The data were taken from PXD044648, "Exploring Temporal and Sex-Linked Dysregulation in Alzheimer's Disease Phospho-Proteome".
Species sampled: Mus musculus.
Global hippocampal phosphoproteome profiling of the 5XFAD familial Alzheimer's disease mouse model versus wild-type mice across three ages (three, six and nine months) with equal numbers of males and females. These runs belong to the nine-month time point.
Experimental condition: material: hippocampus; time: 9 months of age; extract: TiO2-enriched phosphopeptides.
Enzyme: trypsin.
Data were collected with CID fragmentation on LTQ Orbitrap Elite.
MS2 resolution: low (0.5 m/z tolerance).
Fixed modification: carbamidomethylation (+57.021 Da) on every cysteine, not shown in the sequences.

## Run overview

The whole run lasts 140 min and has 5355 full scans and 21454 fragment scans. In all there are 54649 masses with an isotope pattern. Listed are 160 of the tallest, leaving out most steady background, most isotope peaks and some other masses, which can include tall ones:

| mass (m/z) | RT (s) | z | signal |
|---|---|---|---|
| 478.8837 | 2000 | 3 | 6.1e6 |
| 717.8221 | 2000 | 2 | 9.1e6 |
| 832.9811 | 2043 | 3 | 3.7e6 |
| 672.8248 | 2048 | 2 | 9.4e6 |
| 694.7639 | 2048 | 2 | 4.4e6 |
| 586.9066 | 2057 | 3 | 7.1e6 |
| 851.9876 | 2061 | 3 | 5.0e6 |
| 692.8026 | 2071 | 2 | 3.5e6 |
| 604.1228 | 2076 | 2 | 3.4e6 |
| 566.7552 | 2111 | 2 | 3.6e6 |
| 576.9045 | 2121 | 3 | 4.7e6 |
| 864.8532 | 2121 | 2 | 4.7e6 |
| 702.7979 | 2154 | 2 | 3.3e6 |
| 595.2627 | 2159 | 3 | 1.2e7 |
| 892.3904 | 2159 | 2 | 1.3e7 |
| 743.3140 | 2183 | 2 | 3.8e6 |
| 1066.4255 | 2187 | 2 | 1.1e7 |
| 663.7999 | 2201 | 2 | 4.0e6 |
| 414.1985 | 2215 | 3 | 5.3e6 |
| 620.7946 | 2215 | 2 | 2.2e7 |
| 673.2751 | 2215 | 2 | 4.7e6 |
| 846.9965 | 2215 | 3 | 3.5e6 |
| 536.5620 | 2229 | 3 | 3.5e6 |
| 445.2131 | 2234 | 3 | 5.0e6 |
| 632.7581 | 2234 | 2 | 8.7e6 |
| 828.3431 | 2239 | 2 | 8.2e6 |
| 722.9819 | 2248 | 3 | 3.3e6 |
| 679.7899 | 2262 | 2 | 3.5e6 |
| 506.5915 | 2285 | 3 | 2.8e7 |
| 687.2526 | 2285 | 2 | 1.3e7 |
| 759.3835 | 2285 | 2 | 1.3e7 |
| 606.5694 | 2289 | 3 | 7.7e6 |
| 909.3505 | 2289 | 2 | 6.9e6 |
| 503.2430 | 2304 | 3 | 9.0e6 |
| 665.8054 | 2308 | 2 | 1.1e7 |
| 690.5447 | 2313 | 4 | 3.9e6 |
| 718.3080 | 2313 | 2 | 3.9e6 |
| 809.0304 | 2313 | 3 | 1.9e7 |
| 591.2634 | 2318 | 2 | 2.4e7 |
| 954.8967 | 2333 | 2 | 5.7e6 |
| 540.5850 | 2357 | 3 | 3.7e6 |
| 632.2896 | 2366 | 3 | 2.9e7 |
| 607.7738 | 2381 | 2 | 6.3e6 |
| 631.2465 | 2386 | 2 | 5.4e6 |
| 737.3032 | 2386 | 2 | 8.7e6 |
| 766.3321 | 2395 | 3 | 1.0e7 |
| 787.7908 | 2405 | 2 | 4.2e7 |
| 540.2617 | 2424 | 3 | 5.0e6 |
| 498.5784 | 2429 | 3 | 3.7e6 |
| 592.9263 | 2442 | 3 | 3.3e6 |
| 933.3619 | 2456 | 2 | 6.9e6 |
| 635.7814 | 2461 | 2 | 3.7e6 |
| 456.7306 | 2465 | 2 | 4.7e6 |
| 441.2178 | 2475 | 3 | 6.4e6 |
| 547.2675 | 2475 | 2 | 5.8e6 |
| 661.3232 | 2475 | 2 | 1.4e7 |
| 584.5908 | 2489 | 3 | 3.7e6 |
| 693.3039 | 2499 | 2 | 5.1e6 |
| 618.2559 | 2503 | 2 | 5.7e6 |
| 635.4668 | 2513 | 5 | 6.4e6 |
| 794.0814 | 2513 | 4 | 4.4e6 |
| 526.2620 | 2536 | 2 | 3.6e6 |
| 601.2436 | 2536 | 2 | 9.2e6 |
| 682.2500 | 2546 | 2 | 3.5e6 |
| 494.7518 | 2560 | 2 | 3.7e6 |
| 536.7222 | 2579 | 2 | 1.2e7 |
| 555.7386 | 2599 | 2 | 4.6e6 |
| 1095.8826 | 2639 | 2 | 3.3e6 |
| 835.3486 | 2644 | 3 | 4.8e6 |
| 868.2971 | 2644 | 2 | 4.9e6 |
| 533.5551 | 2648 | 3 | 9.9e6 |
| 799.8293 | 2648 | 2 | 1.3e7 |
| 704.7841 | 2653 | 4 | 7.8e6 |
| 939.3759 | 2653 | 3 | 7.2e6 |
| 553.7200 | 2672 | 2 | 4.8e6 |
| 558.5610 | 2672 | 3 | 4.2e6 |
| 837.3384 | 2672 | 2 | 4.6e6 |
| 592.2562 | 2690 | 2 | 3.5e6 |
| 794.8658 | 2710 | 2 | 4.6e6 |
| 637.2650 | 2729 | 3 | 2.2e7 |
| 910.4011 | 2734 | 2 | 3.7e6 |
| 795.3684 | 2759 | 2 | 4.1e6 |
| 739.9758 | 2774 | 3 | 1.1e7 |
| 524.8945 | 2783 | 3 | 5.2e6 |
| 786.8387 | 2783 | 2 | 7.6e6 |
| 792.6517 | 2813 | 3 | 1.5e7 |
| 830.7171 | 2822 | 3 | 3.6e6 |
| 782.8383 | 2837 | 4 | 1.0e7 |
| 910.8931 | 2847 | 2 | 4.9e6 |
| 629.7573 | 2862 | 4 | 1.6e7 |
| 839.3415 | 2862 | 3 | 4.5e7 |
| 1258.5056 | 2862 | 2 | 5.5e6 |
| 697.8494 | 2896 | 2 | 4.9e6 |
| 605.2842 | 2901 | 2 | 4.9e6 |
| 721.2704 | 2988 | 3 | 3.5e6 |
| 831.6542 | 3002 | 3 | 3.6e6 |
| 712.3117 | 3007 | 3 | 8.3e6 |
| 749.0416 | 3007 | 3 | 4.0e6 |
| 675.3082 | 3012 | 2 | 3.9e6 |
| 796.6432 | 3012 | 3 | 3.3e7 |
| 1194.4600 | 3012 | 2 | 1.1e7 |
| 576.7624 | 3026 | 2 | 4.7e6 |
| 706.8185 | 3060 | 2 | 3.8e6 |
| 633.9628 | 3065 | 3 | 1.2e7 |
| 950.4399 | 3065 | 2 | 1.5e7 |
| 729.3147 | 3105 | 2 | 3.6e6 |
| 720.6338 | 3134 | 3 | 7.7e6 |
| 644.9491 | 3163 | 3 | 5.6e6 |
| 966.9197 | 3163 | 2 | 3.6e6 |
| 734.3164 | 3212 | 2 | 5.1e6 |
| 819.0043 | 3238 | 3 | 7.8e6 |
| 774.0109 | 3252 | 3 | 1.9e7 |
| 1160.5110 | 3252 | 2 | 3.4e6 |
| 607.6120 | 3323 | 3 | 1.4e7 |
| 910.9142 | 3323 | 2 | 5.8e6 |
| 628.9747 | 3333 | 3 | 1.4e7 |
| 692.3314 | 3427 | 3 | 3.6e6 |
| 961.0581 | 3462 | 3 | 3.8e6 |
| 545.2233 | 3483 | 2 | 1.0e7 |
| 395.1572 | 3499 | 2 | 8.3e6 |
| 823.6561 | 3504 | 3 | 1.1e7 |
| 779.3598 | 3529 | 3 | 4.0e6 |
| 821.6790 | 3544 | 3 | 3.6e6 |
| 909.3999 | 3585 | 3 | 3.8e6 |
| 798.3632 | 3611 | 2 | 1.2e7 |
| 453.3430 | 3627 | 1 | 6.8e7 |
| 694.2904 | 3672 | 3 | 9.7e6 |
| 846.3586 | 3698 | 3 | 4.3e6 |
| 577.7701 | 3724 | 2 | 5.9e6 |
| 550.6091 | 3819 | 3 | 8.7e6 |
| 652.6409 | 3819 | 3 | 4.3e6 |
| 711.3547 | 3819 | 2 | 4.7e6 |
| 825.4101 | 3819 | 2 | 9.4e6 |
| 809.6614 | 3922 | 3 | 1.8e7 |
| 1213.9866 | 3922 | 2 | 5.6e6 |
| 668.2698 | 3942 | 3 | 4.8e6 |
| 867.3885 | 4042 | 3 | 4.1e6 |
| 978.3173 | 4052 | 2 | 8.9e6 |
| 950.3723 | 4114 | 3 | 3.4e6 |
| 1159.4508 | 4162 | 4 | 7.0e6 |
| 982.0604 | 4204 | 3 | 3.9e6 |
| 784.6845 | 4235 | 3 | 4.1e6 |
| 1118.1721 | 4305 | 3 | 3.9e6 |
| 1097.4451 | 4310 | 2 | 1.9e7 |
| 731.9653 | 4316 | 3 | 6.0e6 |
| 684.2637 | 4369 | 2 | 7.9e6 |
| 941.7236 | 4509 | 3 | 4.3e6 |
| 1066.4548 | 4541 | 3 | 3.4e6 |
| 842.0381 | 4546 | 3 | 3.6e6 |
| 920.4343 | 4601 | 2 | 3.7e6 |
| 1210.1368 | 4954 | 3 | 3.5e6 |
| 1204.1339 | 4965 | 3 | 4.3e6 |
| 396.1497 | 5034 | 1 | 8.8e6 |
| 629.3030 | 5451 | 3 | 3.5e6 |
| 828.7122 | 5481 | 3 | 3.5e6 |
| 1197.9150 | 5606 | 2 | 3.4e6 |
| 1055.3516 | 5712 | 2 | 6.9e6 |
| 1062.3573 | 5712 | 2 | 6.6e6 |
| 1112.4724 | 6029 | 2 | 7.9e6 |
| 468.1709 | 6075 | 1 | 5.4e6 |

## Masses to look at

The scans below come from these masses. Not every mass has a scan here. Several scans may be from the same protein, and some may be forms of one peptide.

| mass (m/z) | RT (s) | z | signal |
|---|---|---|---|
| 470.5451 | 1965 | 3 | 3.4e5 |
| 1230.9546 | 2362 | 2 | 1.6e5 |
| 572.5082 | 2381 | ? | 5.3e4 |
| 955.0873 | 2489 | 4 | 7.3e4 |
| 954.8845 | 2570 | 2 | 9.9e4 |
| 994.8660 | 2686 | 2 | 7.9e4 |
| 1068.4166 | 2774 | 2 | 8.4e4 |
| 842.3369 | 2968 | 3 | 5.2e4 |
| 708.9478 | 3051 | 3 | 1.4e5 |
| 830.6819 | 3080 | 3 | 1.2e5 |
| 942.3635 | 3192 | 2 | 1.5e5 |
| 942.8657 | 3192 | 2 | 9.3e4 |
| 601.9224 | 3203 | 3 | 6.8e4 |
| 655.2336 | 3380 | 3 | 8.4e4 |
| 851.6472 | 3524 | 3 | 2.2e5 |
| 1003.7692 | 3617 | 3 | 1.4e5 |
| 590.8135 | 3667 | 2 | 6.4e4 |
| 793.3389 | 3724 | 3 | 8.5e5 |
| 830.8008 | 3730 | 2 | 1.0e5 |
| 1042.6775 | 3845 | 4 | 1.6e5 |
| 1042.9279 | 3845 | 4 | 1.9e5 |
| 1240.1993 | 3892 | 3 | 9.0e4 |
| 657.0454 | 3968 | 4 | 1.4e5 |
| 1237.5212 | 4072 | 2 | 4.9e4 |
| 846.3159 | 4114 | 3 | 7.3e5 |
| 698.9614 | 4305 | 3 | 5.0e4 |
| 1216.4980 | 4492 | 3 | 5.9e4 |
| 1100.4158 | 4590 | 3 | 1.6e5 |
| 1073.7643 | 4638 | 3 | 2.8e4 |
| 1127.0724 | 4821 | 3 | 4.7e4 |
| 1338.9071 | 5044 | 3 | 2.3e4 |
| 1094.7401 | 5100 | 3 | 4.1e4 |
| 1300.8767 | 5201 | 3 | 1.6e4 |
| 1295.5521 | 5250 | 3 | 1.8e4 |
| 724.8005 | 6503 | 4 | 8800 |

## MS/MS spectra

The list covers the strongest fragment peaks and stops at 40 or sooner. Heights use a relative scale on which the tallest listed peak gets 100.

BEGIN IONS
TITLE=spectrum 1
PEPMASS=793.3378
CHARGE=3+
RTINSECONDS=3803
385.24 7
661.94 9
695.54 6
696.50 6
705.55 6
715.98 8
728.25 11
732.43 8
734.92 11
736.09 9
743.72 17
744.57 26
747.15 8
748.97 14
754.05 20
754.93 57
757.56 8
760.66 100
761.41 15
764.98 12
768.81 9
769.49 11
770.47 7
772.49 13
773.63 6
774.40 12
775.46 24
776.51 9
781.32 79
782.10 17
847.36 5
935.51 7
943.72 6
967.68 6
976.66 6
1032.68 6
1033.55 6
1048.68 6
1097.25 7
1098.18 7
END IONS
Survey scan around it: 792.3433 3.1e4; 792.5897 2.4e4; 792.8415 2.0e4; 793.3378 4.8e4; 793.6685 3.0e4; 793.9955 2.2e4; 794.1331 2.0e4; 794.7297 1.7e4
What it could be: {"IAELEEERSQGSTSNS(ph)DWMK isolated at M+1": 0.20, "IAELEEERSQGSTS(ph)NSDWMK isolated at M+1": 0.10}
The site of the modification is ambiguous.
Protein: Microtubule-associated protein 1B (Map1b, P14873), if the peptide is right
Assigned peaks for the leading candidate:
715.98	b13++
728.25	y5-H2O
760.66	precursor-H3PO4+++
1032.68	y17++
1097.25	y18++

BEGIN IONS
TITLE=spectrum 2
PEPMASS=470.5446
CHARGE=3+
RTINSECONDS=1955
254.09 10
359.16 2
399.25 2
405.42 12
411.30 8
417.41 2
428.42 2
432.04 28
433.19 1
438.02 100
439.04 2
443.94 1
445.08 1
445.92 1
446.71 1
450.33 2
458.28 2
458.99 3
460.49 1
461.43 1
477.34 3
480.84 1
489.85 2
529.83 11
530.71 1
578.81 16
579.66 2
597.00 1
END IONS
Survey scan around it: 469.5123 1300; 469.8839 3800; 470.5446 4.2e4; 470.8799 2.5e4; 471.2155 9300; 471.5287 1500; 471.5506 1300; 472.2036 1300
What it could be: {"RPGS(ph)VHRT(ph)PSR": 0.70, "RPGS(ph)VHRTPS(ph)R": 0.10, "RPGSVHRT(ph)PS(ph)R": 0.05}
The site of the modification is ambiguous.
Protein: Muscarinic acetylcholine receptor M1 (Chrm1, P12657)
Assigned peaks for the leading candidate:
254.09	b2
359.16	y3
417.41	y6++
438.02	precursor-H3PO4+++
477.34	b8-H3PO4++
529.83	y9-H3PO4++
578.81	y9++

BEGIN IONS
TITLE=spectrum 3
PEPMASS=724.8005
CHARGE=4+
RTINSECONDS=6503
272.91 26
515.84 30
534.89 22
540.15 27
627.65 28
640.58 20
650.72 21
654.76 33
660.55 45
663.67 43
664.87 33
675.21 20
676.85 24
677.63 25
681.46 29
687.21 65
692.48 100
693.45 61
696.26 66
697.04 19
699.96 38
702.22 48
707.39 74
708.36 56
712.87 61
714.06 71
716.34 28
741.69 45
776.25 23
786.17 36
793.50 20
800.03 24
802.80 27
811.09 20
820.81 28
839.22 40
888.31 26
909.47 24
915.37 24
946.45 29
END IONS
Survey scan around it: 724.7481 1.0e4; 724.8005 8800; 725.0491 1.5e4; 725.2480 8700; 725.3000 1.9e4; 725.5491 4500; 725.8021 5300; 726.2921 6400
What it could be: no confident match

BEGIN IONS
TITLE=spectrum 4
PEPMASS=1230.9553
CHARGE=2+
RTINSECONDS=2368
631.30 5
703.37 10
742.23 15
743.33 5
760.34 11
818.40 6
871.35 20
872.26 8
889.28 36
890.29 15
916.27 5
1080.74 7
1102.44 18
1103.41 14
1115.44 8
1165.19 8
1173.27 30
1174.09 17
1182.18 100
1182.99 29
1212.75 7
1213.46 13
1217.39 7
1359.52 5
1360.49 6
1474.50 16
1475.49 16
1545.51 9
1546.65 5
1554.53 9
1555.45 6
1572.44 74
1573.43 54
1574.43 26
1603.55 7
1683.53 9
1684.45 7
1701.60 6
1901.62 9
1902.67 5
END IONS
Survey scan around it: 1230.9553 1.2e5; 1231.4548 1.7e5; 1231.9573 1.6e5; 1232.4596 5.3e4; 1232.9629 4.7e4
What it could be: {"AETEEAEEPEEDGEDNAS(ph)GSASK": 0.35, "AETEEAEEPEEDGEDNASGSAS(ph)K": 0.30, "AETEEAEEPEEDGEDNASGS(ph)ASK": 0.30}
The site of the modification is ambiguous.
Protein: Microtubule-associated protein 1B (Map1b, P14873)
Assigned peaks for the leading candidate:
631.30	b6
703.37	y8-H3PO4
742.23	b7-H2O
743.33	b7-H2O isotope
760.34	b7
818.40	y9-H3PO4
871.35	b8-H2O
889.28	b8
890.29	b8 isotope
916.27	y9
1102.44	y11
1103.41	y11 isotope
1115.44	b10
1182.18	precursor-H3PO4++
1217.39	y12
1359.52	b12
1474.50	y15-H3PO4
1475.49	y14
1545.51	b14
1546.65	b14 isotope
1554.53	y15-H2O
1572.44	y15
1573.43	y15 isotope
1603.55	y16-H3PO4
1683.53	y16-H2O
1701.60	y16
1901.62	y18
1902.67	y18 isotope

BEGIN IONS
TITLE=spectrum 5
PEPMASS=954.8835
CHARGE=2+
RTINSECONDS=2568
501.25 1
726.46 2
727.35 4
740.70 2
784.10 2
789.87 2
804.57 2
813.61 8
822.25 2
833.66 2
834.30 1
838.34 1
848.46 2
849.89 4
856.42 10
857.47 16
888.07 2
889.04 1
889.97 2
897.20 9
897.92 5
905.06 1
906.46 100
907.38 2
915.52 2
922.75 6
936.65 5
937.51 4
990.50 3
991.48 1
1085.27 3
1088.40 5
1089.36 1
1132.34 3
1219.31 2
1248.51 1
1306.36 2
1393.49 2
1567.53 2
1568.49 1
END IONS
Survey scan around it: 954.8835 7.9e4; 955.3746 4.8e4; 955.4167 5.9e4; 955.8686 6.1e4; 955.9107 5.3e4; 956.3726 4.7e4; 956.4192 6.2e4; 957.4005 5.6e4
What it could be: {"ELVSSSSSGS(ph)DSDSEVEK": 0.35, "ELVSSSSSGSDS(ph)DSEVEK": 0.25, "ELVSSSSSGSDSDS(ph)EVEK": 0.25}
The site of the modification is ambiguous.
Protein: Activated RNA polymerase II transcriptional coactivator p15 (Sub1, P11031)
Assigned peaks for the leading candidate:
740.70	y14++
1088.40	a11
1132.34	y10

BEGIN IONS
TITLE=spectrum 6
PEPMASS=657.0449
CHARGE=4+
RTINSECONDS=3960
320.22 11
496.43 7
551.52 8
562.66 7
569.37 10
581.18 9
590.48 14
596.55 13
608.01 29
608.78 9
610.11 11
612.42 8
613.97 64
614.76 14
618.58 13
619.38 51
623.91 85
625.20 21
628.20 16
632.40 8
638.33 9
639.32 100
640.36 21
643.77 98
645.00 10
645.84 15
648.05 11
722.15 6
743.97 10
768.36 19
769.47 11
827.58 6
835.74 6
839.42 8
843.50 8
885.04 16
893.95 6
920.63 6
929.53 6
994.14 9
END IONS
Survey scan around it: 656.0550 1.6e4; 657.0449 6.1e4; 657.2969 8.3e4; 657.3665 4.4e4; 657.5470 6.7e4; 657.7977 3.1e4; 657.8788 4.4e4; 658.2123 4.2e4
What it could be: {"ETAAAHQASSS(ph)PPIDAATAEPYGFR": 0.55, "ETAAAHQAS(ph)SSPPIDAATAEPYGFR": 0.15, "ETAAAHQASS(ph)SPPIDAATAEPYGFR": 0.15}
The site of the modification is ambiguous.
Protein: Microtubule-associated protein 1B (Map1b, P14873)
Assigned peaks for the leading candidate:
320.22	y5++
581.18	b6
610.11	b12++
639.32	y5
640.36	y5 isotope
743.97	y14-H2O++
768.36	y6
769.47	y6 isotope
827.58	y15-H2O++
839.42	y7
843.50	b17++
885.04	b18-H2O++
893.95	b18++
920.63	b19-H2O++
929.53	b19++
994.14	b20++

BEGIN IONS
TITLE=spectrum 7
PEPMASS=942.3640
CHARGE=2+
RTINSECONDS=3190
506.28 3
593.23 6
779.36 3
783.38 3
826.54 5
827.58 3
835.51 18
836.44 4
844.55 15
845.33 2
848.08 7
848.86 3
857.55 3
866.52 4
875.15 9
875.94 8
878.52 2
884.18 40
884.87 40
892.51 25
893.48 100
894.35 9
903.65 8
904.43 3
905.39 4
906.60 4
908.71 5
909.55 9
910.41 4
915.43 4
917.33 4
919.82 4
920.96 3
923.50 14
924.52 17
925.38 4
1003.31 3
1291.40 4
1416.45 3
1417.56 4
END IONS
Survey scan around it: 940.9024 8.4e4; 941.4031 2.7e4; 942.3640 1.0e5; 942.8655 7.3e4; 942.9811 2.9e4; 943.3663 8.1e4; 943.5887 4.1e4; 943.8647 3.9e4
What it could be: {"THS(ph)TSS(ph)SIGSGESPFSR": 0.10, "T(ph)HSTSS(ph)SIGSGESPFSR": 0.05, "THS(ph)TS(ph)SSIGSGESPFSR": 0.05, "THS(ph)TSSS(ph)IGSGESPFSR": 0.05}
The site of the modification is ambiguous.
Protein: Protein NDRG3 (Ndrg3, Q9QYF9), if the peptide is right
Assigned peaks for the leading candidate:
506.28	y4
593.23	y5
779.36	y7
848.08	b7
866.52	y8
893.48	precursor-H3PO4++
905.39	y9-H2O
923.50	y9
1291.40	b12

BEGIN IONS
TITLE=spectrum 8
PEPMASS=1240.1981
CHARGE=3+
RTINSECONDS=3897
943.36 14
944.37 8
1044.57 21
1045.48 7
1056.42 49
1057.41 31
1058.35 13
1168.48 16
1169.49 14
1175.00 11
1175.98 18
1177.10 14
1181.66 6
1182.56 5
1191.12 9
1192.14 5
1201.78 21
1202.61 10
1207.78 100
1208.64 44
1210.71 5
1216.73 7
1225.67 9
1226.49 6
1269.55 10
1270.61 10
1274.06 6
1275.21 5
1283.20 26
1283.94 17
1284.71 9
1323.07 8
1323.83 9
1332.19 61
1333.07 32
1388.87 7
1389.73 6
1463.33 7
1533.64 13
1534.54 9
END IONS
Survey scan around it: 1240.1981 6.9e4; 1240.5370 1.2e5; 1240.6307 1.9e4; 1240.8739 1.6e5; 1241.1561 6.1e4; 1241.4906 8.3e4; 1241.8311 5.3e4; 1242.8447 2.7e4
What it could be: {"LHESEEAFIPDDSSQYRT(ph)PS(ph)PGEQQQVQEVK": 0.35, "LHESEEAFIPDDS(ph)SQYRTPS(ph)PGEQQQVQEVK": 0.20, "LHESEEAFIPDDSS(ph)QYRTPS(ph)PGEQQQVQEVK": 0.15, "LHESEEAFIPDDS(ph)SQYRT(ph)PSPGEQQQVQEVK": 0.05}
The site of the modification is ambiguous.
Protein: Small membrane A-kinase anchor protein (Q9CPS8), if the peptide is right
Assigned peaks for the leading candidate:
943.36	b8
944.37	b8 isotope
1044.57	b18-H3PO4++
1056.42	b9
1057.41	b9 isotope
1168.48	y19++
1207.78	precursor-H3PO4+++
1225.67	b20++
1269.55	y11
1270.61	y11 isotope
1274.06	b21++
1283.94	y21++
1323.07	y22-H2O++
1332.19	y22++
1388.87	y23++
1533.64	y13
1534.54	y13 isotope

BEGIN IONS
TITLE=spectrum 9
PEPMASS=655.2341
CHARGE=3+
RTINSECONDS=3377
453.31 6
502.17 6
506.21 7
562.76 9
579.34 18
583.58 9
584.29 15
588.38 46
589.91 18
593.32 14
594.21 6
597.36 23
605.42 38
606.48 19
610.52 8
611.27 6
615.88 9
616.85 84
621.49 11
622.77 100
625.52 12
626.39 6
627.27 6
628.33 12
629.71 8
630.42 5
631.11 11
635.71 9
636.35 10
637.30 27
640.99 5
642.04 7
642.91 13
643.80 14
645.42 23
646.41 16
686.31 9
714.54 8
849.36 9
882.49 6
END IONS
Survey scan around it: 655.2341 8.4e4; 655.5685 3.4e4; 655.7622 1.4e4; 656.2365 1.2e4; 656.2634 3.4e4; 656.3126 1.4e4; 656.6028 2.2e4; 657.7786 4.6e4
What it could be: unknown

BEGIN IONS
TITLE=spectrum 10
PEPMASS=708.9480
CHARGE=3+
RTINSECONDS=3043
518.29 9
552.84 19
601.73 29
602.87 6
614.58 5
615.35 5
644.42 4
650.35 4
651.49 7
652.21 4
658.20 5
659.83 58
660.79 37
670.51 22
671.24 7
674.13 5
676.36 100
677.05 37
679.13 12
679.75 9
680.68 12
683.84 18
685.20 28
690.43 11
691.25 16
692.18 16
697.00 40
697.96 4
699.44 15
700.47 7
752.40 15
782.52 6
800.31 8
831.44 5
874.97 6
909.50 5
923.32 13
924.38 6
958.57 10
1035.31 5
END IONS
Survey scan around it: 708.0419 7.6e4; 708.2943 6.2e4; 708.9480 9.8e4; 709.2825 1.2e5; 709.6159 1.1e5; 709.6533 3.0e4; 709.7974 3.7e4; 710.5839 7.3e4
What it could be: {"DYNASASTIS(ph)PPSSM(ox)EEDK": 0.90}
Protein: Microtubule-associated protein 1B (Map1b, P14873)
Assigned peaks:
518.29	y9++
552.84	y10-H3PO4++
601.73	y10++
658.20	y11++
659.83	y12-H3PO4++
676.36	precursor-H3PO4+++
680.68	b14-H3PO4++
691.25	b7-H2O
692.18	b7-NH3
752.40	y13++
831.44	y15++
874.97	y17-H3PO4++
923.32	b9
924.38	b9 isotope
1035.31	y9

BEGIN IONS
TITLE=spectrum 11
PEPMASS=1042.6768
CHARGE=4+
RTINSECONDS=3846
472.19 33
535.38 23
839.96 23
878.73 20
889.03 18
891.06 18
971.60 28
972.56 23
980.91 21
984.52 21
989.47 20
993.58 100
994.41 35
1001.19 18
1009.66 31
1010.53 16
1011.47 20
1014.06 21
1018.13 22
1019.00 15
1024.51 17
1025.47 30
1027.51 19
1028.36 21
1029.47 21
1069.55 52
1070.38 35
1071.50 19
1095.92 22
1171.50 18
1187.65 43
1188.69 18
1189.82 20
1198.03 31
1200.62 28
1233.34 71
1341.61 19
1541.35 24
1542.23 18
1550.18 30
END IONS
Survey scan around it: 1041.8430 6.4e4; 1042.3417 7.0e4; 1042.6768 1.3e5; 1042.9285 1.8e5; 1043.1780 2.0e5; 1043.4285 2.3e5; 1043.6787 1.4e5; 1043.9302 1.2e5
What it could be: {"ETEVS(ph)KGSAES(ph)PDEGITTTEGEGECEQTPEELEPVEK": 0.10, "ETEVSKGS(ph)AES(ph)PDEGITTTEGEGECEQTPEELEPVEK": 0.10, "ET(ph)EVSKGSAES(ph)PDEGITTTEGEGECEQTPEELEPVEK": 0.05}
The site of the modification is ambiguous.
Protein: Microtubule-associated protein 1B (Map1b, P14873), if the peptide is right
Assigned peaks for the leading candidate:
472.19	y4
535.38	y9++
839.96	b16-H3PO4++
889.03	b16++
980.91	b18-H2O++ or y17++
1069.55	y9
1070.38	y9 isotope
1095.92	y19++ or b20-H2O++
1187.65	y21-H2O++
1198.03	b22++
1541.35	b28-H2O++
1550.18	b28++

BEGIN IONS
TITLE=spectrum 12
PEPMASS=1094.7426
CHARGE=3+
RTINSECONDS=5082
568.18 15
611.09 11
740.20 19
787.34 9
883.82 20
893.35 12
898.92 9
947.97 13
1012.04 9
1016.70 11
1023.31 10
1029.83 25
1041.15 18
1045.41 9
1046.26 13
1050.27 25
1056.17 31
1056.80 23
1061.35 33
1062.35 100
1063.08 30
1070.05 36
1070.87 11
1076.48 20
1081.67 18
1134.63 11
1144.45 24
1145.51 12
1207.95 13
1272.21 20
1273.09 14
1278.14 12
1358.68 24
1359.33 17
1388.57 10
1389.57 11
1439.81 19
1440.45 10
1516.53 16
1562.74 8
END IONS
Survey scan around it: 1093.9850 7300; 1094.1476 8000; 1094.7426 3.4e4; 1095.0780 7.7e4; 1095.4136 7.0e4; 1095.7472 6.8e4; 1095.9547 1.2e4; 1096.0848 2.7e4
What it could be: {"(pyro)-QGVDDIEKFEDEGAGFEES(ph)S(ph)ETGDYEEK": 0.40, "(pyro)-QGVDDIEKFEDEGAGFEES(ph)SET(ph)GDYEEK": 0.15, "(pyro)-QGVDDIEKFEDEGAGFEESS(ph)ET(ph)GDYEEK": 0.15, "(pyro)-QGVDDIEKFEDEGAGFEES(ph)SETGDY(ph)EEK": 0.05}
The site of the modification is ambiguous.
Protein: Microtubule-associated protein 1B (Map1b, P14873), if the peptide is right
Assigned peaks for the leading candidate:
568.18	y4
611.09	b6
740.20	y6 or b7
787.34	b15++
883.82	y14++
898.92	y16-H3PO4++
947.97	y16++
1062.35	precursor-H3PO4+++
1070.05	y18++
1134.63	y19++
1144.45	b10
1145.51	b10 isotope
1207.95	y20++
1272.21	y21++ or b22++
1388.57	b12
1389.57	b12 isotope
1439.81	b25++
1516.53	b14

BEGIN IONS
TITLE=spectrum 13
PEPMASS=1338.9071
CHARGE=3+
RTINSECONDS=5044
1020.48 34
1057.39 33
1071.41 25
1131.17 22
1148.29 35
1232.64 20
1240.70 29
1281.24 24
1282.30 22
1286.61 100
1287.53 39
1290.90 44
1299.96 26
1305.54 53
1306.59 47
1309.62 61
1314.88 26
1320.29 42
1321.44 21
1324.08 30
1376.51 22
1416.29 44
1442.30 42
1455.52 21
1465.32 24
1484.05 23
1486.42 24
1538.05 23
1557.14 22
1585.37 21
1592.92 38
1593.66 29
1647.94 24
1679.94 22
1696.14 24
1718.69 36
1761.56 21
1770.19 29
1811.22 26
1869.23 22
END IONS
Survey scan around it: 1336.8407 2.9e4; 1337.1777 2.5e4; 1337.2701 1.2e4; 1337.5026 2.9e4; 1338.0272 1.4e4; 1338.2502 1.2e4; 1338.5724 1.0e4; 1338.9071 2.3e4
What it could be: {"KSMS(ph)EDAGPQESNPSADDFTSESTSDVLNTSLETVTR isolated at M+2": 0.25, "KS(ph)MSEDAGPQESNPSADDFTSESTSDVLNTSLETVTR isolated at M+2": 0.25, "KSMSEDAGPQES(ph)NPSADDFTSESTSDVLNTSLETVTR isolated at M+2": 0.10}
The site of the modification is ambiguous.
Protein: Late secretory pathway protein AVL9 homolog (Avl9, Q80U56), if the peptide is right
Assigned peaks for the leading candidate:
1020.48	y9
1232.64	y11
1281.24	b24-H2O++
1286.61	y24++
1305.54	precursor-H3PO4+++
1592.92	y30++
1647.94	b31++
1869.23	b35++

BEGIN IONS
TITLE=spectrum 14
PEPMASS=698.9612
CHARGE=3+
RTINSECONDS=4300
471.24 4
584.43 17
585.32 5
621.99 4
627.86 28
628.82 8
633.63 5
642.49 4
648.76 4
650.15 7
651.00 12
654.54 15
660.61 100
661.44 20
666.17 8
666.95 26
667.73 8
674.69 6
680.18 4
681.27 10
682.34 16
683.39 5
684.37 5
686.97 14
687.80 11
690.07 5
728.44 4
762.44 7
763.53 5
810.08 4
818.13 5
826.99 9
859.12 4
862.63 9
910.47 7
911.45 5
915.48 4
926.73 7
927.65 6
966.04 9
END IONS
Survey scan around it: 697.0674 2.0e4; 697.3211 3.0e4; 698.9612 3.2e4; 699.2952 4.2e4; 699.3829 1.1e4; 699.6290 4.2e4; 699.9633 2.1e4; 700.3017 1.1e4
What it could be: {"ELEAERSLMS(ph)S(ph)PEDLTK": 0.55, "ELEAERS(ph)LMSS(ph)PEDLTK": 0.15, "ELEAERSLMSS(ph)PEDLT(ph)K": 0.15, "ELEAERSLMS(ph)SPEDLT(ph)K": 0.05}
The site of the modification is ambiguous.
Protein: Microtubule-associated protein 1B (Map1b, P14873)
Assigned peaks for the leading candidate:
584.43	y9++
728.44	b6
762.44	y12++
826.99	y13++
862.63	y14++
910.47	b8-H2O
966.04	b16-H2O++

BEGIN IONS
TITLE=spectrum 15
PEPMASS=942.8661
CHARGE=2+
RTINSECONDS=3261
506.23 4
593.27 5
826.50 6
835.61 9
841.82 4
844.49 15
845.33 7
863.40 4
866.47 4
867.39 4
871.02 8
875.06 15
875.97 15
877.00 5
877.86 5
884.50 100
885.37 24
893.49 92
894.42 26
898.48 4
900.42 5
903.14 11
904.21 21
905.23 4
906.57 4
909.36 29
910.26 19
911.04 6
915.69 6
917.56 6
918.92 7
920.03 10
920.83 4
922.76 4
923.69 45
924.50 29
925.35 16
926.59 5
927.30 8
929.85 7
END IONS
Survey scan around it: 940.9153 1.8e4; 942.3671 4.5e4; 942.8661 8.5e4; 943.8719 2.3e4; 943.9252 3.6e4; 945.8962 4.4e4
What it could be: {"THS(ph)TSS(ph)SIGSGESPFSR isolated at M+1": 0.10, "T(ph)HSTSS(ph)SIGSGESPFSR isolated at M+1": 0.10, "THS(ph)TS(ph)SSIGSGESPFSR isolated at M+1": 0.05, "THSTS(ph)S(ph)SIGSGESPFSR isolated at M+1": 0.05}
The site of the modification is ambiguous.
Protein: Protein NDRG3 (Ndrg3, Q9QYF9), if the peptide is right
Assigned peaks for the leading candidate:
506.23	y4
593.27	y5
863.40	b8-H3PO4
866.47	y8
893.49	precursor-H3PO4++
923.69	y9
924.50	y9 isotope

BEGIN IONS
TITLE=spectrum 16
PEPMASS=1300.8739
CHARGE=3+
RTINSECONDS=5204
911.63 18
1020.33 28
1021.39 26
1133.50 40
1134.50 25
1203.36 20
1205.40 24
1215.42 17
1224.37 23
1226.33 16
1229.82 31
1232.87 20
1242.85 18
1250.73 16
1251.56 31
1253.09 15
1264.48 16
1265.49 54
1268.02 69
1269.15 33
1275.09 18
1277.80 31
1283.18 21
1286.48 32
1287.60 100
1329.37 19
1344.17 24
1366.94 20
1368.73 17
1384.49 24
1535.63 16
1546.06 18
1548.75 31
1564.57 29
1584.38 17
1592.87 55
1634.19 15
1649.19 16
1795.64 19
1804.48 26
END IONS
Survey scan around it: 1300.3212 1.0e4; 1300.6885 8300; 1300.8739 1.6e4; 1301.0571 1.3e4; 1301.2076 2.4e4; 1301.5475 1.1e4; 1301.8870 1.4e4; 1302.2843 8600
What it could be: {"SM(ox)S(ph)EDAGPQESNPSADDFTSESTSDVLNTSLETVTR": 0.45, "S(ph)M(ox)SEDAGPQESNPSADDFTSESTSDVLNTSLETVTR": 0.35, "SM(ox)SEDAGPQES(ph)NPSADDFTSESTSDVLNTSLETVTR": 0.05}
The site of the modification is ambiguous.
Protein: Late secretory pathway protein AVL9 homolog (Avl9, Q80U56)
Assigned peaks for the leading candidate:
1020.33	y9
1133.50	y10
1215.42	b11
1268.02	precursor-H3PO4+++
1277.80	b24++
1286.48	y24++
1329.37	b12
1384.49	b26++
1535.63	y14
1548.75	b29++
1564.57	y29++
1592.87	y30++

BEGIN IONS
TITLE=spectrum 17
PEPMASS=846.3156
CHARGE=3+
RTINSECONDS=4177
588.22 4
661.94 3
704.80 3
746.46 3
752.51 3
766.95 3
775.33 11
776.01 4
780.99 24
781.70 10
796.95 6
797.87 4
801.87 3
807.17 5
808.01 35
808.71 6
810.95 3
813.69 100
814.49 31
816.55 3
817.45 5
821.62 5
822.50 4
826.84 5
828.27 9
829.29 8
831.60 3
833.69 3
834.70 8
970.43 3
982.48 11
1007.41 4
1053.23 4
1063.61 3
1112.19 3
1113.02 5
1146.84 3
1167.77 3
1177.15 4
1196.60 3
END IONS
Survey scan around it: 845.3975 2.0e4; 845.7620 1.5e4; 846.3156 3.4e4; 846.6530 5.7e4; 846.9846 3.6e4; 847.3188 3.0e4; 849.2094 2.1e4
What it could be: {"IAELEEERS(ph)QGS(ph)TSNS(ph)DWMK": 0.15, "IAELEEERS(ph)QGSTS(ph)NS(ph)DWMK": 0.15, "IAELEEERS(ph)QGS(ph)TS(ph)NSDWMK": 0.10, "IAELEEERS(ph)QGST(ph)SNS(ph)DWMK": 0.10}
The site of the modification is ambiguous.
Protein: Microtubule-associated protein 1B (Map1b, P14873), if the peptide is right
Assigned peaks for the leading candidate:
661.94	b11++
775.33	y12-H2O++
813.69	precursor-H3PO4+++
970.43	b8
982.48	y15-H2O++
1063.61	y17-H3PO4++
1146.84	b19-H3PO4++
1177.15	y18++

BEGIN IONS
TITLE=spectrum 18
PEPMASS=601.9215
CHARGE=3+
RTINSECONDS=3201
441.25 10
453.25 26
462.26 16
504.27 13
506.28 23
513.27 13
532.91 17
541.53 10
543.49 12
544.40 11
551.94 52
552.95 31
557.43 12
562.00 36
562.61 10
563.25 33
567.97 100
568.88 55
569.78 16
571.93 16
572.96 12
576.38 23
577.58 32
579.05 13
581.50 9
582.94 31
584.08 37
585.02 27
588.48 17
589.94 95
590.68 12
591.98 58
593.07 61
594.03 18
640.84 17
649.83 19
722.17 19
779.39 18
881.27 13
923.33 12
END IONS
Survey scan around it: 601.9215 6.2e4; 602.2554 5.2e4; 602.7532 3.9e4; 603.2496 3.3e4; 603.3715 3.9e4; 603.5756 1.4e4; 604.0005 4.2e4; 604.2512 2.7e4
What it could be: {"THSTSS(ph)SIGSGESPFSR": 0.25, "THS(ph)TSSSIGSGESPFSR": 0.20, "THSTSSS(ph)IGSGESPFSR": 0.15, "THSTS(ph)SSIGSGESPFSR": 0.10}
The site of the modification is ambiguous.
Protein: Protein NDRG3 (Ndrg3, Q9QYF9), if the peptide is right
Assigned peaks for the leading candidate:
441.25	b8++
462.26	y9++
504.27	b10-H2O++
506.28	y4
513.27	b10++
541.53	b11++
557.43	b12-H3PO4++
562.00	y11++
593.07	y5
594.03	y5 isotope
649.83	b13++
722.17	y6
779.39	y7
881.27	b8
923.33	y9

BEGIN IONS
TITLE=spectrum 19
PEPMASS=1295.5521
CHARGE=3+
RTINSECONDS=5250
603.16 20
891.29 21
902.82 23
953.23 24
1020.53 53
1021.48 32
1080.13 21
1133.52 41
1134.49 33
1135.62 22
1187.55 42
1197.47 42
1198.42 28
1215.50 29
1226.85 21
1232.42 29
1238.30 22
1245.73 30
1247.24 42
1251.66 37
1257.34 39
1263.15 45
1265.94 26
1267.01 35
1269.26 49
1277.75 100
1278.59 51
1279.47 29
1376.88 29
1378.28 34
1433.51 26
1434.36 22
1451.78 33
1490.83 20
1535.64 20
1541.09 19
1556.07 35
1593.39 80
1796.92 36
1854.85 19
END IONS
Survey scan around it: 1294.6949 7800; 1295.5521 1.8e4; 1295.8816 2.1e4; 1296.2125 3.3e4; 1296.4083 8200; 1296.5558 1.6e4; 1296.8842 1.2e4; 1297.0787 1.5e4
What it could be: {"S(ph)MSEDAGPQESNPSADDFTSESTSDVLNTSLETVTR": 0.40, "SMS(ph)EDAGPQESNPSADDFTSESTSDVLNTSLETVTR": 0.20, "SMSEDAGPQES(ph)NPSADDFTSESTSDVLNTSLETVTR": 0.15, "SMSEDAGPQESNPS(ph)ADDFTSESTSDVLNTSLETVTR": 0.05}
The site of the modification is ambiguous.
Protein: Late secretory pathway protein AVL9 homolog (Avl9, Q80U56), if the peptide is right
Assigned peaks for the leading candidate:
603.16	b6-H3PO4
1020.53	y9
1021.48	y9 isotope
1133.52	y10
1134.49	y10 isotope
1215.50	b12-H3PO4 or y11-NH3
1232.42	y11
1238.30	y23++
1263.15	precursor-H3PO4+++
1269.26	b24++
1277.75	y24-H2O++ or b25-H3PO4++
1376.88	b26++
1433.51	b27++
1451.78	y27++
1535.64	y14
1541.09	b29++

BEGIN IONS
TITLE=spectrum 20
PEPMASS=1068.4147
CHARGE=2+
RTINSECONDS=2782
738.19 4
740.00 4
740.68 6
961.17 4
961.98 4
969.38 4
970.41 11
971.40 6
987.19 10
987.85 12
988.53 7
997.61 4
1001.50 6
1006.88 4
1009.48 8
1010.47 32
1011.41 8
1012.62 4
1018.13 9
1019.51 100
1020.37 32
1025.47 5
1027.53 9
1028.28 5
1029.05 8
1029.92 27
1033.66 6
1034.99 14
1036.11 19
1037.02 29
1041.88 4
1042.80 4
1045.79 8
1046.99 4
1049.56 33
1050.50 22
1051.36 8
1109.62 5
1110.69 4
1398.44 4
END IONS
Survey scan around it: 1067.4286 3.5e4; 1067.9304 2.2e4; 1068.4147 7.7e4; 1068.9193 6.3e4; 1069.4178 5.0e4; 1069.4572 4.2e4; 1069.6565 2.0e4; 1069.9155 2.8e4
What it could be: {"TTRS(ph)PDTSAYCYETM(ox)EK": 0.45}
Protein: Microtubule-associated protein 1B (Map1b, P14873), if the peptide is right
Assigned peaks:
738.19	b6
1018.13	y16++
1019.51	precursor-H3PO4++
1398.44	y11

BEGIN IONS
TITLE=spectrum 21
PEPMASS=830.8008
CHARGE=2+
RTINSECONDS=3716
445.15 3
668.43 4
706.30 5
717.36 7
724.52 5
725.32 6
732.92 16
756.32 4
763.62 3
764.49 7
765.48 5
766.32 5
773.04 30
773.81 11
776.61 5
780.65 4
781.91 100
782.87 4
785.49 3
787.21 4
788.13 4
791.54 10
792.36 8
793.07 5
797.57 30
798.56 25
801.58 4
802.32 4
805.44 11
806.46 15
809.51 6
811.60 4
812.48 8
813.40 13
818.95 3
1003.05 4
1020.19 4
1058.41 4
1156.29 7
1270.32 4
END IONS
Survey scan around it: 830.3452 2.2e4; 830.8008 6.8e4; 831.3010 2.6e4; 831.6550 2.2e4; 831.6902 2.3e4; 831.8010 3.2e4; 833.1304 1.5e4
What it could be: {"GGLYNSMDS(ph)LDS(ph)NK": 0.70, "GGLYNS(ph)MDSLDS(ph)NK": 0.25, "GGLYNS(ph)MDS(ph)LDSNK": 0.05}
The site of the modification is ambiguous.
Protein: Disks large-associated protein 2 (Dlgap2, Q8BJ42)
Assigned peaks for the leading candidate:
445.15	y4-H3PO4
668.43	y11-H3PO4++
706.30	b7-NH3
717.36	y11++
725.32	y6-H3PO4
781.91	precursor-H3PO4++
802.32	y13++
805.44	y6-H2O
1058.41	y9-H3PO4
1156.29	y9
1270.32	y10

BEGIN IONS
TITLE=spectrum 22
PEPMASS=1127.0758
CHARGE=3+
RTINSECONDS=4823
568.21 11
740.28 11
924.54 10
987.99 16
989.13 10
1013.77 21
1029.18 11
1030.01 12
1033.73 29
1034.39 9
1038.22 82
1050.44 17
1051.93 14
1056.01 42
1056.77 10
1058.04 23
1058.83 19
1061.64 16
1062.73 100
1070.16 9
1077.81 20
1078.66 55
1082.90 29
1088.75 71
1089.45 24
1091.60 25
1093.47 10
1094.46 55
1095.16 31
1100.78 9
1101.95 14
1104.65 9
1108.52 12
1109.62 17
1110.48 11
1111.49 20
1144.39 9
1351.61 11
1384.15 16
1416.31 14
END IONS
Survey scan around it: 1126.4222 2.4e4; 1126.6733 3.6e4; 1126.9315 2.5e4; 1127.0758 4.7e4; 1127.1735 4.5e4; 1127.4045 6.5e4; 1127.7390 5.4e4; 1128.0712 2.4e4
What it could be: {"QGVDDIEKFEDEGAGFEES(ph)S(ph)ET(ph)GDYEEK": 0.30, "QGVDDIEKFEDEGAGFEES(ph)S(ph)ETGDY(ph)EEK": 0.10}
The site of the modification is ambiguous.
Protein: Microtubule-associated protein 1B (Map1b, P14873), if the peptide is right
Assigned peaks for the leading candidate:
568.21	y4
740.28	y6
987.99	y16++
1050.44	y8
1094.46	precursor-H3PO4+++
1384.15	y23-H3PO4++ or y10

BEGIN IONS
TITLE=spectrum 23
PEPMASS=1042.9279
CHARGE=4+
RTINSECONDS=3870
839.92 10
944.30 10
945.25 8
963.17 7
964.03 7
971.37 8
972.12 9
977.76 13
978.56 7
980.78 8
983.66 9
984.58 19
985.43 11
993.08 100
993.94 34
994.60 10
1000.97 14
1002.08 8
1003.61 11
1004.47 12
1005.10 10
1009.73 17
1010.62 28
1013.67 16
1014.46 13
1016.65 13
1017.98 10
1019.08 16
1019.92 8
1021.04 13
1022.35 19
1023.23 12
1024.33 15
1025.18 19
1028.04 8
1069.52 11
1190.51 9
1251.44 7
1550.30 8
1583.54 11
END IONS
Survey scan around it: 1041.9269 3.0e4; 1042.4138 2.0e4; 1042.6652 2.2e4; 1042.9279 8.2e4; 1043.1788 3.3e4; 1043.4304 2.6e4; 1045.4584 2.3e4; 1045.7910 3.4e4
What it could be: {"ETEVSKGSAES(ph)PDEGITTTEGEGECEQT(ph)PEELEPVEK isolated at M+1": 0.15, "ETEVS(ph)KGSAES(ph)PDEGITTTEGEGECEQTPEELEPVEK isolated at M+1": 0.05, "ETEVSKGS(ph)AES(ph)PDEGITTTEGEGECEQTPEELEPVEK isolated at M+1": 0.05}
The site of the modification is ambiguous.
Protein: Microtubule-associated protein 1B (Map1b, P14873), if the peptide is right
Assigned peaks for the leading candidate:
971.37	y17-H3PO4++
1069.52	y9
1251.44	b24++
1550.30	b28++
1583.54	b15

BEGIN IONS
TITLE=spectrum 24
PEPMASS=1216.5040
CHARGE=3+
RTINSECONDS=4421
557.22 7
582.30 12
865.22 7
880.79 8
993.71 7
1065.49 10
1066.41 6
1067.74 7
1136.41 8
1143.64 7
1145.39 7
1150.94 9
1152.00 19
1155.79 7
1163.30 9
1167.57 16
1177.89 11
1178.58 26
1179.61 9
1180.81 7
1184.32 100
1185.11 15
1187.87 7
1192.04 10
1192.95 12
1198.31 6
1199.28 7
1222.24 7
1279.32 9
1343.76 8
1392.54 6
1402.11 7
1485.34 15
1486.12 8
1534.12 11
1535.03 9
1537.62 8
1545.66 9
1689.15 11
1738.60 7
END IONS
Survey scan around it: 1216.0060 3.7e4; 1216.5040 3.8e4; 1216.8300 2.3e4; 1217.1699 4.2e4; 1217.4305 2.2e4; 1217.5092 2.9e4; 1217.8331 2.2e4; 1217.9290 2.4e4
What it could be: {"KLGGLLPAGGENGPEAT(ph)DVS(ph)DEDEAAEM(ox)EDEAVR": 0.90}
Protein: 1-phosphatidylinositol 4,5-bisphosphate phosphodiesterase delta-1 (Plcd1, Q8R3B1)
Assigned peaks:
582.30	b6
865.22	y7
993.71	b11
1065.49	y9
1066.41	y9 isotope
1136.41	y10
1145.39	y20-H3PO4++
1184.32	precursor-H3PO4+++
1192.04	b23++
1222.24	y22-H3PO4++
1279.32	y23-H3PO4++
1485.34	y27++

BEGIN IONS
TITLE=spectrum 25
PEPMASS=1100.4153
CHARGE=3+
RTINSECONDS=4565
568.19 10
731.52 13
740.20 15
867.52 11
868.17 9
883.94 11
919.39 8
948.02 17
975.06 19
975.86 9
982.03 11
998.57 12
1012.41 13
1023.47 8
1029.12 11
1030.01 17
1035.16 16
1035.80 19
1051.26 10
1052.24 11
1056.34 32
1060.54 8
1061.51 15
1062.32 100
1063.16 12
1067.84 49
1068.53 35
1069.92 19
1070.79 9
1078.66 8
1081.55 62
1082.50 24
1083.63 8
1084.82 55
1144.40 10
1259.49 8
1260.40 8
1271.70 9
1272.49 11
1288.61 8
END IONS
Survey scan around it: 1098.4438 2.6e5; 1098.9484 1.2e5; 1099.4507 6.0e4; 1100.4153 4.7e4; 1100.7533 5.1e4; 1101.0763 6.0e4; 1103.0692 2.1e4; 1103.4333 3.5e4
What it could be: {"QGVDDIEKFEDEGAGFEES(ph)S(ph)ETGDYEEK": 0.55, "QGVDDIEKFEDEGAGFEES(ph)SET(ph)GDYEEK": 0.15, "QGVDDIEKFEDEGAGFEESS(ph)ET(ph)GDYEEK": 0.15}
The site of the modification is ambiguous.
Protein: Microtubule-associated protein 1B (Map1b, P14873)
Assigned peaks for the leading candidate:
568.19	y4
740.20	y6
883.94	y14++
919.39	y15++
948.02	y16++
998.57	b18++
1012.41	y17++
1067.84	precursor-H3PO4+++
1069.92	y18++
1259.49	b11-NH3
1260.40	b11-NH3 isotope
1271.70	b22-H2O++ or y21++

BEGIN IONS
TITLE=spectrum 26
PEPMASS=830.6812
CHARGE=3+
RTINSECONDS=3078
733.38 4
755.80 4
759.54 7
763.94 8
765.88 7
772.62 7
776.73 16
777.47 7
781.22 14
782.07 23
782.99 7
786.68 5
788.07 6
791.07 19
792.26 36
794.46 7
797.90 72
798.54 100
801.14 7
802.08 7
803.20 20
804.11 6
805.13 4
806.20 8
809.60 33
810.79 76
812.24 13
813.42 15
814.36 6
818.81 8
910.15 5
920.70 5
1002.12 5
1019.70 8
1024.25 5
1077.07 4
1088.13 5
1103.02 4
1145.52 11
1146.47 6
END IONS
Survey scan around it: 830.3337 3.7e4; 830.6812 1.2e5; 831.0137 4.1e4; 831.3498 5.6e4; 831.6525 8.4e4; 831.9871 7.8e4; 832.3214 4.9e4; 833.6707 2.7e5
What it could be: {"RES(ph)VVSGDDRAEEDM(ox)DDVLEK": 0.45, "RESVVS(ph)GDDRAEEDM(ox)DDVLEK": 0.40}
The site of the modification is ambiguous.
Protein: Microtubule-associated protein 1B (Map1b, P14873)
Assigned peaks for the leading candidate:
755.80	b13++
782.07	y13-H2O++ or b20+++
791.07	y13++
797.90	precursor-H3PO4+++
812.24	b8-H3PO4
813.42	b14++
1019.70	y18++
1103.02	y19++

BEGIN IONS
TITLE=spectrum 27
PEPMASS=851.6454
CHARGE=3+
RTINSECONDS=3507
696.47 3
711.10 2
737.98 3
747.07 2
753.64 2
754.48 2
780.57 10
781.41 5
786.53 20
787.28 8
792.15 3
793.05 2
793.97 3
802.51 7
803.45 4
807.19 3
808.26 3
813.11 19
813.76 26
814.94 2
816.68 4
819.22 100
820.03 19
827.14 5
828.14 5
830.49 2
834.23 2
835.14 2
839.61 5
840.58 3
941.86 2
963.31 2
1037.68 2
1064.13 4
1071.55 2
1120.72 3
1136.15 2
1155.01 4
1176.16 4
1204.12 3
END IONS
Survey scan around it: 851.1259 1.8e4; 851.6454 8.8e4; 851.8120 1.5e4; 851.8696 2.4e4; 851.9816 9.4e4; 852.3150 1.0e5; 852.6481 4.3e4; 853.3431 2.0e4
What it could be: {"IAELEEERS(ph)QGS(ph)TSNS(ph)DWM(ox)K": 0.15, "IAELEEERS(ph)QGS(ph)TS(ph)NSDWM(ox)K": 0.15, "IAELEEERS(ph)QGST(ph)S(ph)NSDWM(ox)K": 0.05, "IAELEEERS(ph)QGST(ph)SNS(ph)DWM(ox)K": 0.05}
The site of the modification is ambiguous.
Protein: Microtubule-associated protein 1B (Map1b, P14873), if the peptide is right
Assigned peaks for the leading candidate:
696.47	b12-H3PO4++
747.07	b13-H3PO4++
786.53	a7 or b13-H2O++
819.22	precursor-H3PO4+++
963.31	y7
1071.55	y17-H3PO4++
1155.01	b19-H3PO4++

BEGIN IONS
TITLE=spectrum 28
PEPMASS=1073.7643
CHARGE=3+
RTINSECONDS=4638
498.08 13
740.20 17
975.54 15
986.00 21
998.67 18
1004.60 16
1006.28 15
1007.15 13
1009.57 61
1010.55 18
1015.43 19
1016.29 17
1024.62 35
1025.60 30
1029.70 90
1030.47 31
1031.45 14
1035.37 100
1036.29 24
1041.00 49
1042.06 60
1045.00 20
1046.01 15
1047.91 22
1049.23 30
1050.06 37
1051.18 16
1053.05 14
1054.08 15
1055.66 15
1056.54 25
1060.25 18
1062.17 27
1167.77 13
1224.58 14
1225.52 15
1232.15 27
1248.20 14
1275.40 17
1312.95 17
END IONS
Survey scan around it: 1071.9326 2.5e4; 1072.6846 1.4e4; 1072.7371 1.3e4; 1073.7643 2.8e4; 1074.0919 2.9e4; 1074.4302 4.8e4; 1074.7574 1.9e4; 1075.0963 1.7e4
What it could be: {"QGVDDIEKFEDEGAGFEESS(ph)ETGDYEEK": 0.45, "QGVDDIEKFEDEGAGFEESSETGDY(ph)EEK": 0.15, "QGVDDIEKFEDEGAGFEESSET(ph)GDYEEK": 0.15, "QGVDDIEKFEDEGAGFEES(ph)SETGDYEEK": 0.15}
The site of the modification is ambiguous.
Protein: Microtubule-associated protein 1B (Map1b, P14873)
Assigned peaks for the leading candidate:
740.20	y6
998.67	b18++
1004.60	a9
1015.43	b9-NH3
1029.70	y18++
1041.00	precursor-H3PO4+++
1042.06	b19++
1167.77	y20++
1224.58	y10

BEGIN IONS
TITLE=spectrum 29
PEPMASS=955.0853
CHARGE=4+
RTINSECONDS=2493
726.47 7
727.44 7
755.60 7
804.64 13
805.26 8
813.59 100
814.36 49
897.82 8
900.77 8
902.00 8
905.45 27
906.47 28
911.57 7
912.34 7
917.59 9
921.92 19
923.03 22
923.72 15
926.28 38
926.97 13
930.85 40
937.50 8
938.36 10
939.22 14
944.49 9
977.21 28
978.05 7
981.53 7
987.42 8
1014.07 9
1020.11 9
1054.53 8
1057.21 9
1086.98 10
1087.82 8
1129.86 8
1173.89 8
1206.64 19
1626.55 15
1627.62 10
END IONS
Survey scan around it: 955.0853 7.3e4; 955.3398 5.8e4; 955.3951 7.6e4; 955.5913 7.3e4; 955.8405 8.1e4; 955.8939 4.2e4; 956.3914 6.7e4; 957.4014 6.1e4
What it could be: no confident match

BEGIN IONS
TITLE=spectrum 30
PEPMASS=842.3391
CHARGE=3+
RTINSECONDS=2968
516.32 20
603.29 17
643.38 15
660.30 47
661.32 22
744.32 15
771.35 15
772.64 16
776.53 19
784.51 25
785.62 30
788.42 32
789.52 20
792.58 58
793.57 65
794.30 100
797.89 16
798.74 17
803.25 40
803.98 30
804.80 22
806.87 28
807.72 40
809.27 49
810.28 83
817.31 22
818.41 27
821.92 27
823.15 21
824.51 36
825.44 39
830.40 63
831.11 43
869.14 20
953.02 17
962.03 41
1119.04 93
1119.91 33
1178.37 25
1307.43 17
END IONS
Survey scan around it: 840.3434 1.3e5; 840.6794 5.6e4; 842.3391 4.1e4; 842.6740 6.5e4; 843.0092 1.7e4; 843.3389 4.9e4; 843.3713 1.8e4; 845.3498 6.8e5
What it could be: {"NGPLNES(ph)QEEEEDGEQGSNLNR": 0.90}
Protein: Serine/threonine-protein kinase TAO3 (Taok3, Q8BYC6)
Assigned peaks:
516.32	y4
603.29	y5
643.38	y6-NH3
660.30	y6
661.32	y6 isotope
771.35	y7-NH3
776.53	b13++
788.42	y7
789.52	y7 isotope
803.25	y14++
869.14	b15++
953.02	b17-H2O++
962.03	b17++
1119.04	b20++
1178.37	b10
1307.43	b11

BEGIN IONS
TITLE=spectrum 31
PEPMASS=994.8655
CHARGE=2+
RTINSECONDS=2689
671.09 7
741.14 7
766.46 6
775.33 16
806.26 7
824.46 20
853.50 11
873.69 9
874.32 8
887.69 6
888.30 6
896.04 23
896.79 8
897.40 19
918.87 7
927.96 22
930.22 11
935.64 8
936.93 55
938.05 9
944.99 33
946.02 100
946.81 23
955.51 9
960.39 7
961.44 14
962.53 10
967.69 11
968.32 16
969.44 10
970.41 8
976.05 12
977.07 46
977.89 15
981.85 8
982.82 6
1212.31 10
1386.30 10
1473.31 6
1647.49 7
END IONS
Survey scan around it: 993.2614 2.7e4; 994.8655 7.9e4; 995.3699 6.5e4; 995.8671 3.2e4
What it could be: {"ELVSSSSSGSDS(ph)DS(ph)EVEK": 0.45, "ELVSSSSSGS(ph)DSDS(ph)EVEK": 0.05}
The site of the modification is ambiguous.
Protein: Activated RNA polymerase II transcriptional coactivator p15 (Sub1, P11031), if the peptide is right
Assigned peaks for the leading candidate:
671.09	y5
775.33	y15-H3PO4++
806.26	a9
824.46	y15++
873.69	y16++
930.22	y17++
946.02	precursor-H3PO4++
1212.31	y10
1386.30	y12
1473.31	y13
1647.49	y15

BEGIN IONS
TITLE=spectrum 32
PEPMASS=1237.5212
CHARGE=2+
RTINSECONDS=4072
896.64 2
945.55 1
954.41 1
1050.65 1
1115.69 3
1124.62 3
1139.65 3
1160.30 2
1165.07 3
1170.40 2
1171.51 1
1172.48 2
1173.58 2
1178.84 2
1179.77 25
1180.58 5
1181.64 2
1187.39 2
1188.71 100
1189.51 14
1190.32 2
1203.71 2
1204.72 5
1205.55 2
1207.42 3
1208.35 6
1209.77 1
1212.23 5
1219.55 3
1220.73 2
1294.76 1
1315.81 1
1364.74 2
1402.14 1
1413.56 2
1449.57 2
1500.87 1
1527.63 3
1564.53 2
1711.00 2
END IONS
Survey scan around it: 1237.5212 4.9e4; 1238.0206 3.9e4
What it could be: {"RESVVS(ph)GDDRAEEDMDDVLEK": 0.50, "RES(ph)VVSGDDRAEEDMDDVLEK": 0.40}
The site of the modification is ambiguous.
Protein: Microtubule-associated protein 1B (Map1b, P14873)
Assigned peaks for the leading candidate:
1115.69	b20-H3PO4++
1188.71	precursor-H3PO4++
1527.63	b14-H3PO4

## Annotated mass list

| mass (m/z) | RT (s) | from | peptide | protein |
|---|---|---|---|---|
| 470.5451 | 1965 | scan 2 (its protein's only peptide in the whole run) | RPGS(ph)VHRT(ph)PSR (site uncertain) | Chrm1 (rests on one peptide) |
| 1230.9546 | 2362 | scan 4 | AETEEAEEPEEDGEDNAS(ph)GSASK (site uncertain) | Map1b |
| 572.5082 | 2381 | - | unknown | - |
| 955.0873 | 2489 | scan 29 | unknown | - |
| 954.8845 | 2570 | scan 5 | ELVSSSSSGS(ph)DSDSEVEK (site uncertain) | Sub1 |
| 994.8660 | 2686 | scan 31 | ELVSSSSSGSDS(ph)DS(ph)EVEK (only a guess) | Sub1, if the peptide is right |
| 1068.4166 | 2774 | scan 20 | TTRS(ph)PDTSAYCYETM(ox)EK (only a guess) | Map1b, if the peptide is right |
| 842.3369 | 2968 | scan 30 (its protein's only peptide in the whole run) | NGPLNES(ph)QEEEEDGEQGSNLNR | Taok3 (rests on one peptide) |
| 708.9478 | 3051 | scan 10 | DYNASASTIS(ph)PPSSM(ox)EEDK | Map1b |
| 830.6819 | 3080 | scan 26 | RES(ph)VVSGDDRAEEDM(ox)DDVLEK (site uncertain) | Map1b |
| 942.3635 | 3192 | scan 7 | THS(ph)TSS(ph)SIGSGESPFSR (only a guess) | Ndrg3, if the peptide is right |
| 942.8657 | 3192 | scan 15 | THS(ph)TSS(ph)SIGSGESPFSR isolated at M+1 (only a guess) | Ndrg3, if the peptide is right |
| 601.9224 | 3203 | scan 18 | THSTSS(ph)SIGSGESPFSR (only a guess) | Ndrg3, if the peptide is right |
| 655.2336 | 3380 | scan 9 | unknown | - |
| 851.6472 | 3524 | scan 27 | IAELEEERS(ph)QGS(ph)TSNS(ph)DWM(ox)K (only a guess) | Map1b, if the peptide is right |
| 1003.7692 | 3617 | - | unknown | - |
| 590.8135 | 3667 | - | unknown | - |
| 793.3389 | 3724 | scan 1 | IAELEEERSQGSTSNS(ph)DWMK isolated at M+1 (only a guess) | Map1b, if the peptide is right |
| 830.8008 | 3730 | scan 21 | GGLYNSMDS(ph)LDS(ph)NK (site uncertain) | Dlgap2 |
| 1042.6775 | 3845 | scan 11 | ETEVS(ph)KGSAES(ph)PDEGITTTEGEGECEQTPEELEPVEK (only a guess) | Map1b, if the peptide is right |
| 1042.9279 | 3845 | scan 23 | ETEVSKGSAES(ph)PDEGITTTEGEGECEQT(ph)PEELEPVEK isolated at M+1 (only a guess) | Map1b, if the peptide is right |
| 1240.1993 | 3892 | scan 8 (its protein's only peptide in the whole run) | LHESEEAFIPDDSSQYRT(ph)PS(ph)PGEQQQVQEVK (only a guess) | Small membrane A-kinase anchor protein (Q9CPS8), if the peptide is right (rests on one peptide) |
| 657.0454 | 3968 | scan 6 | ETAAAHQASSS(ph)PPIDAATAEPYGFR (site uncertain) | Map1b |
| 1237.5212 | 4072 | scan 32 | RESVVS(ph)GDDRAEEDMDDVLEK (site uncertain) | Map1b |
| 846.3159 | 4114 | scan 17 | IAELEEERS(ph)QGS(ph)TSNS(ph)DWMK (only a guess) | Map1b, if the peptide is right |
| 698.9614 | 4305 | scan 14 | ELEAERSLMS(ph)S(ph)PEDLTK (site uncertain) | Map1b |
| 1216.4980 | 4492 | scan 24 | KLGGLLPAGGENGPEAT(ph)DVS(ph)DEDEAAEM(ox)EDEAVR | Plcd1 |
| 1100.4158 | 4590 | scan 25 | QGVDDIEKFEDEGAGFEES(ph)S(ph)ETGDYEEK (site uncertain) | Map1b |
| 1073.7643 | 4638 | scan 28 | QGVDDIEKFEDEGAGFEESS(ph)ETGDYEEK (site uncertain) | Map1b |
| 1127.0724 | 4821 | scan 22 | QGVDDIEKFEDEGAGFEES(ph)S(ph)ET(ph)GDYEEK (only a guess) | Map1b, if the peptide is right |
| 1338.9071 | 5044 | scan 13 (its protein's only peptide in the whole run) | KSMS(ph)EDAGPQESNPSADDFTSESTSDVLNTSLETVTR isolated at M+2 (only a guess) | Avl9, if the peptide is right (rests on one peptide) |
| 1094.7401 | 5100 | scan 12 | (pyro)-QGVDDIEKFEDEGAGFEES(ph)S(ph)ETGDYEEK (only a guess) | Map1b, if the peptide is right |
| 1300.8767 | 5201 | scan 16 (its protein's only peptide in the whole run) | SM(ox)S(ph)EDAGPQESNPSADDFTSESTSDVLNTSLETVTR (site uncertain) | Avl9 (rests on one peptide) |
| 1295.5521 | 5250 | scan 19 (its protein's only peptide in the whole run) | S(ph)MSEDAGPQESNPSADDFTSESTSDVLNTSLETVTR (only a guess) | Avl9, if the peptide is right (rests on one peptide) |
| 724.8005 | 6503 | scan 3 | unknown | - |

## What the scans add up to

- Scans 4, 6, 10, 14, 25, 26, 28 and 32: 6 peptides of Microtubule-associated protein 1B (Map1b, P14873). These scans cover residues 819-835, 915-965, 987-1007, 1195-1213 and 1805-1829 of its 2464 residues. Scans 1, 11, 12, 17, 20, 22, 23 and 27 may belong here too.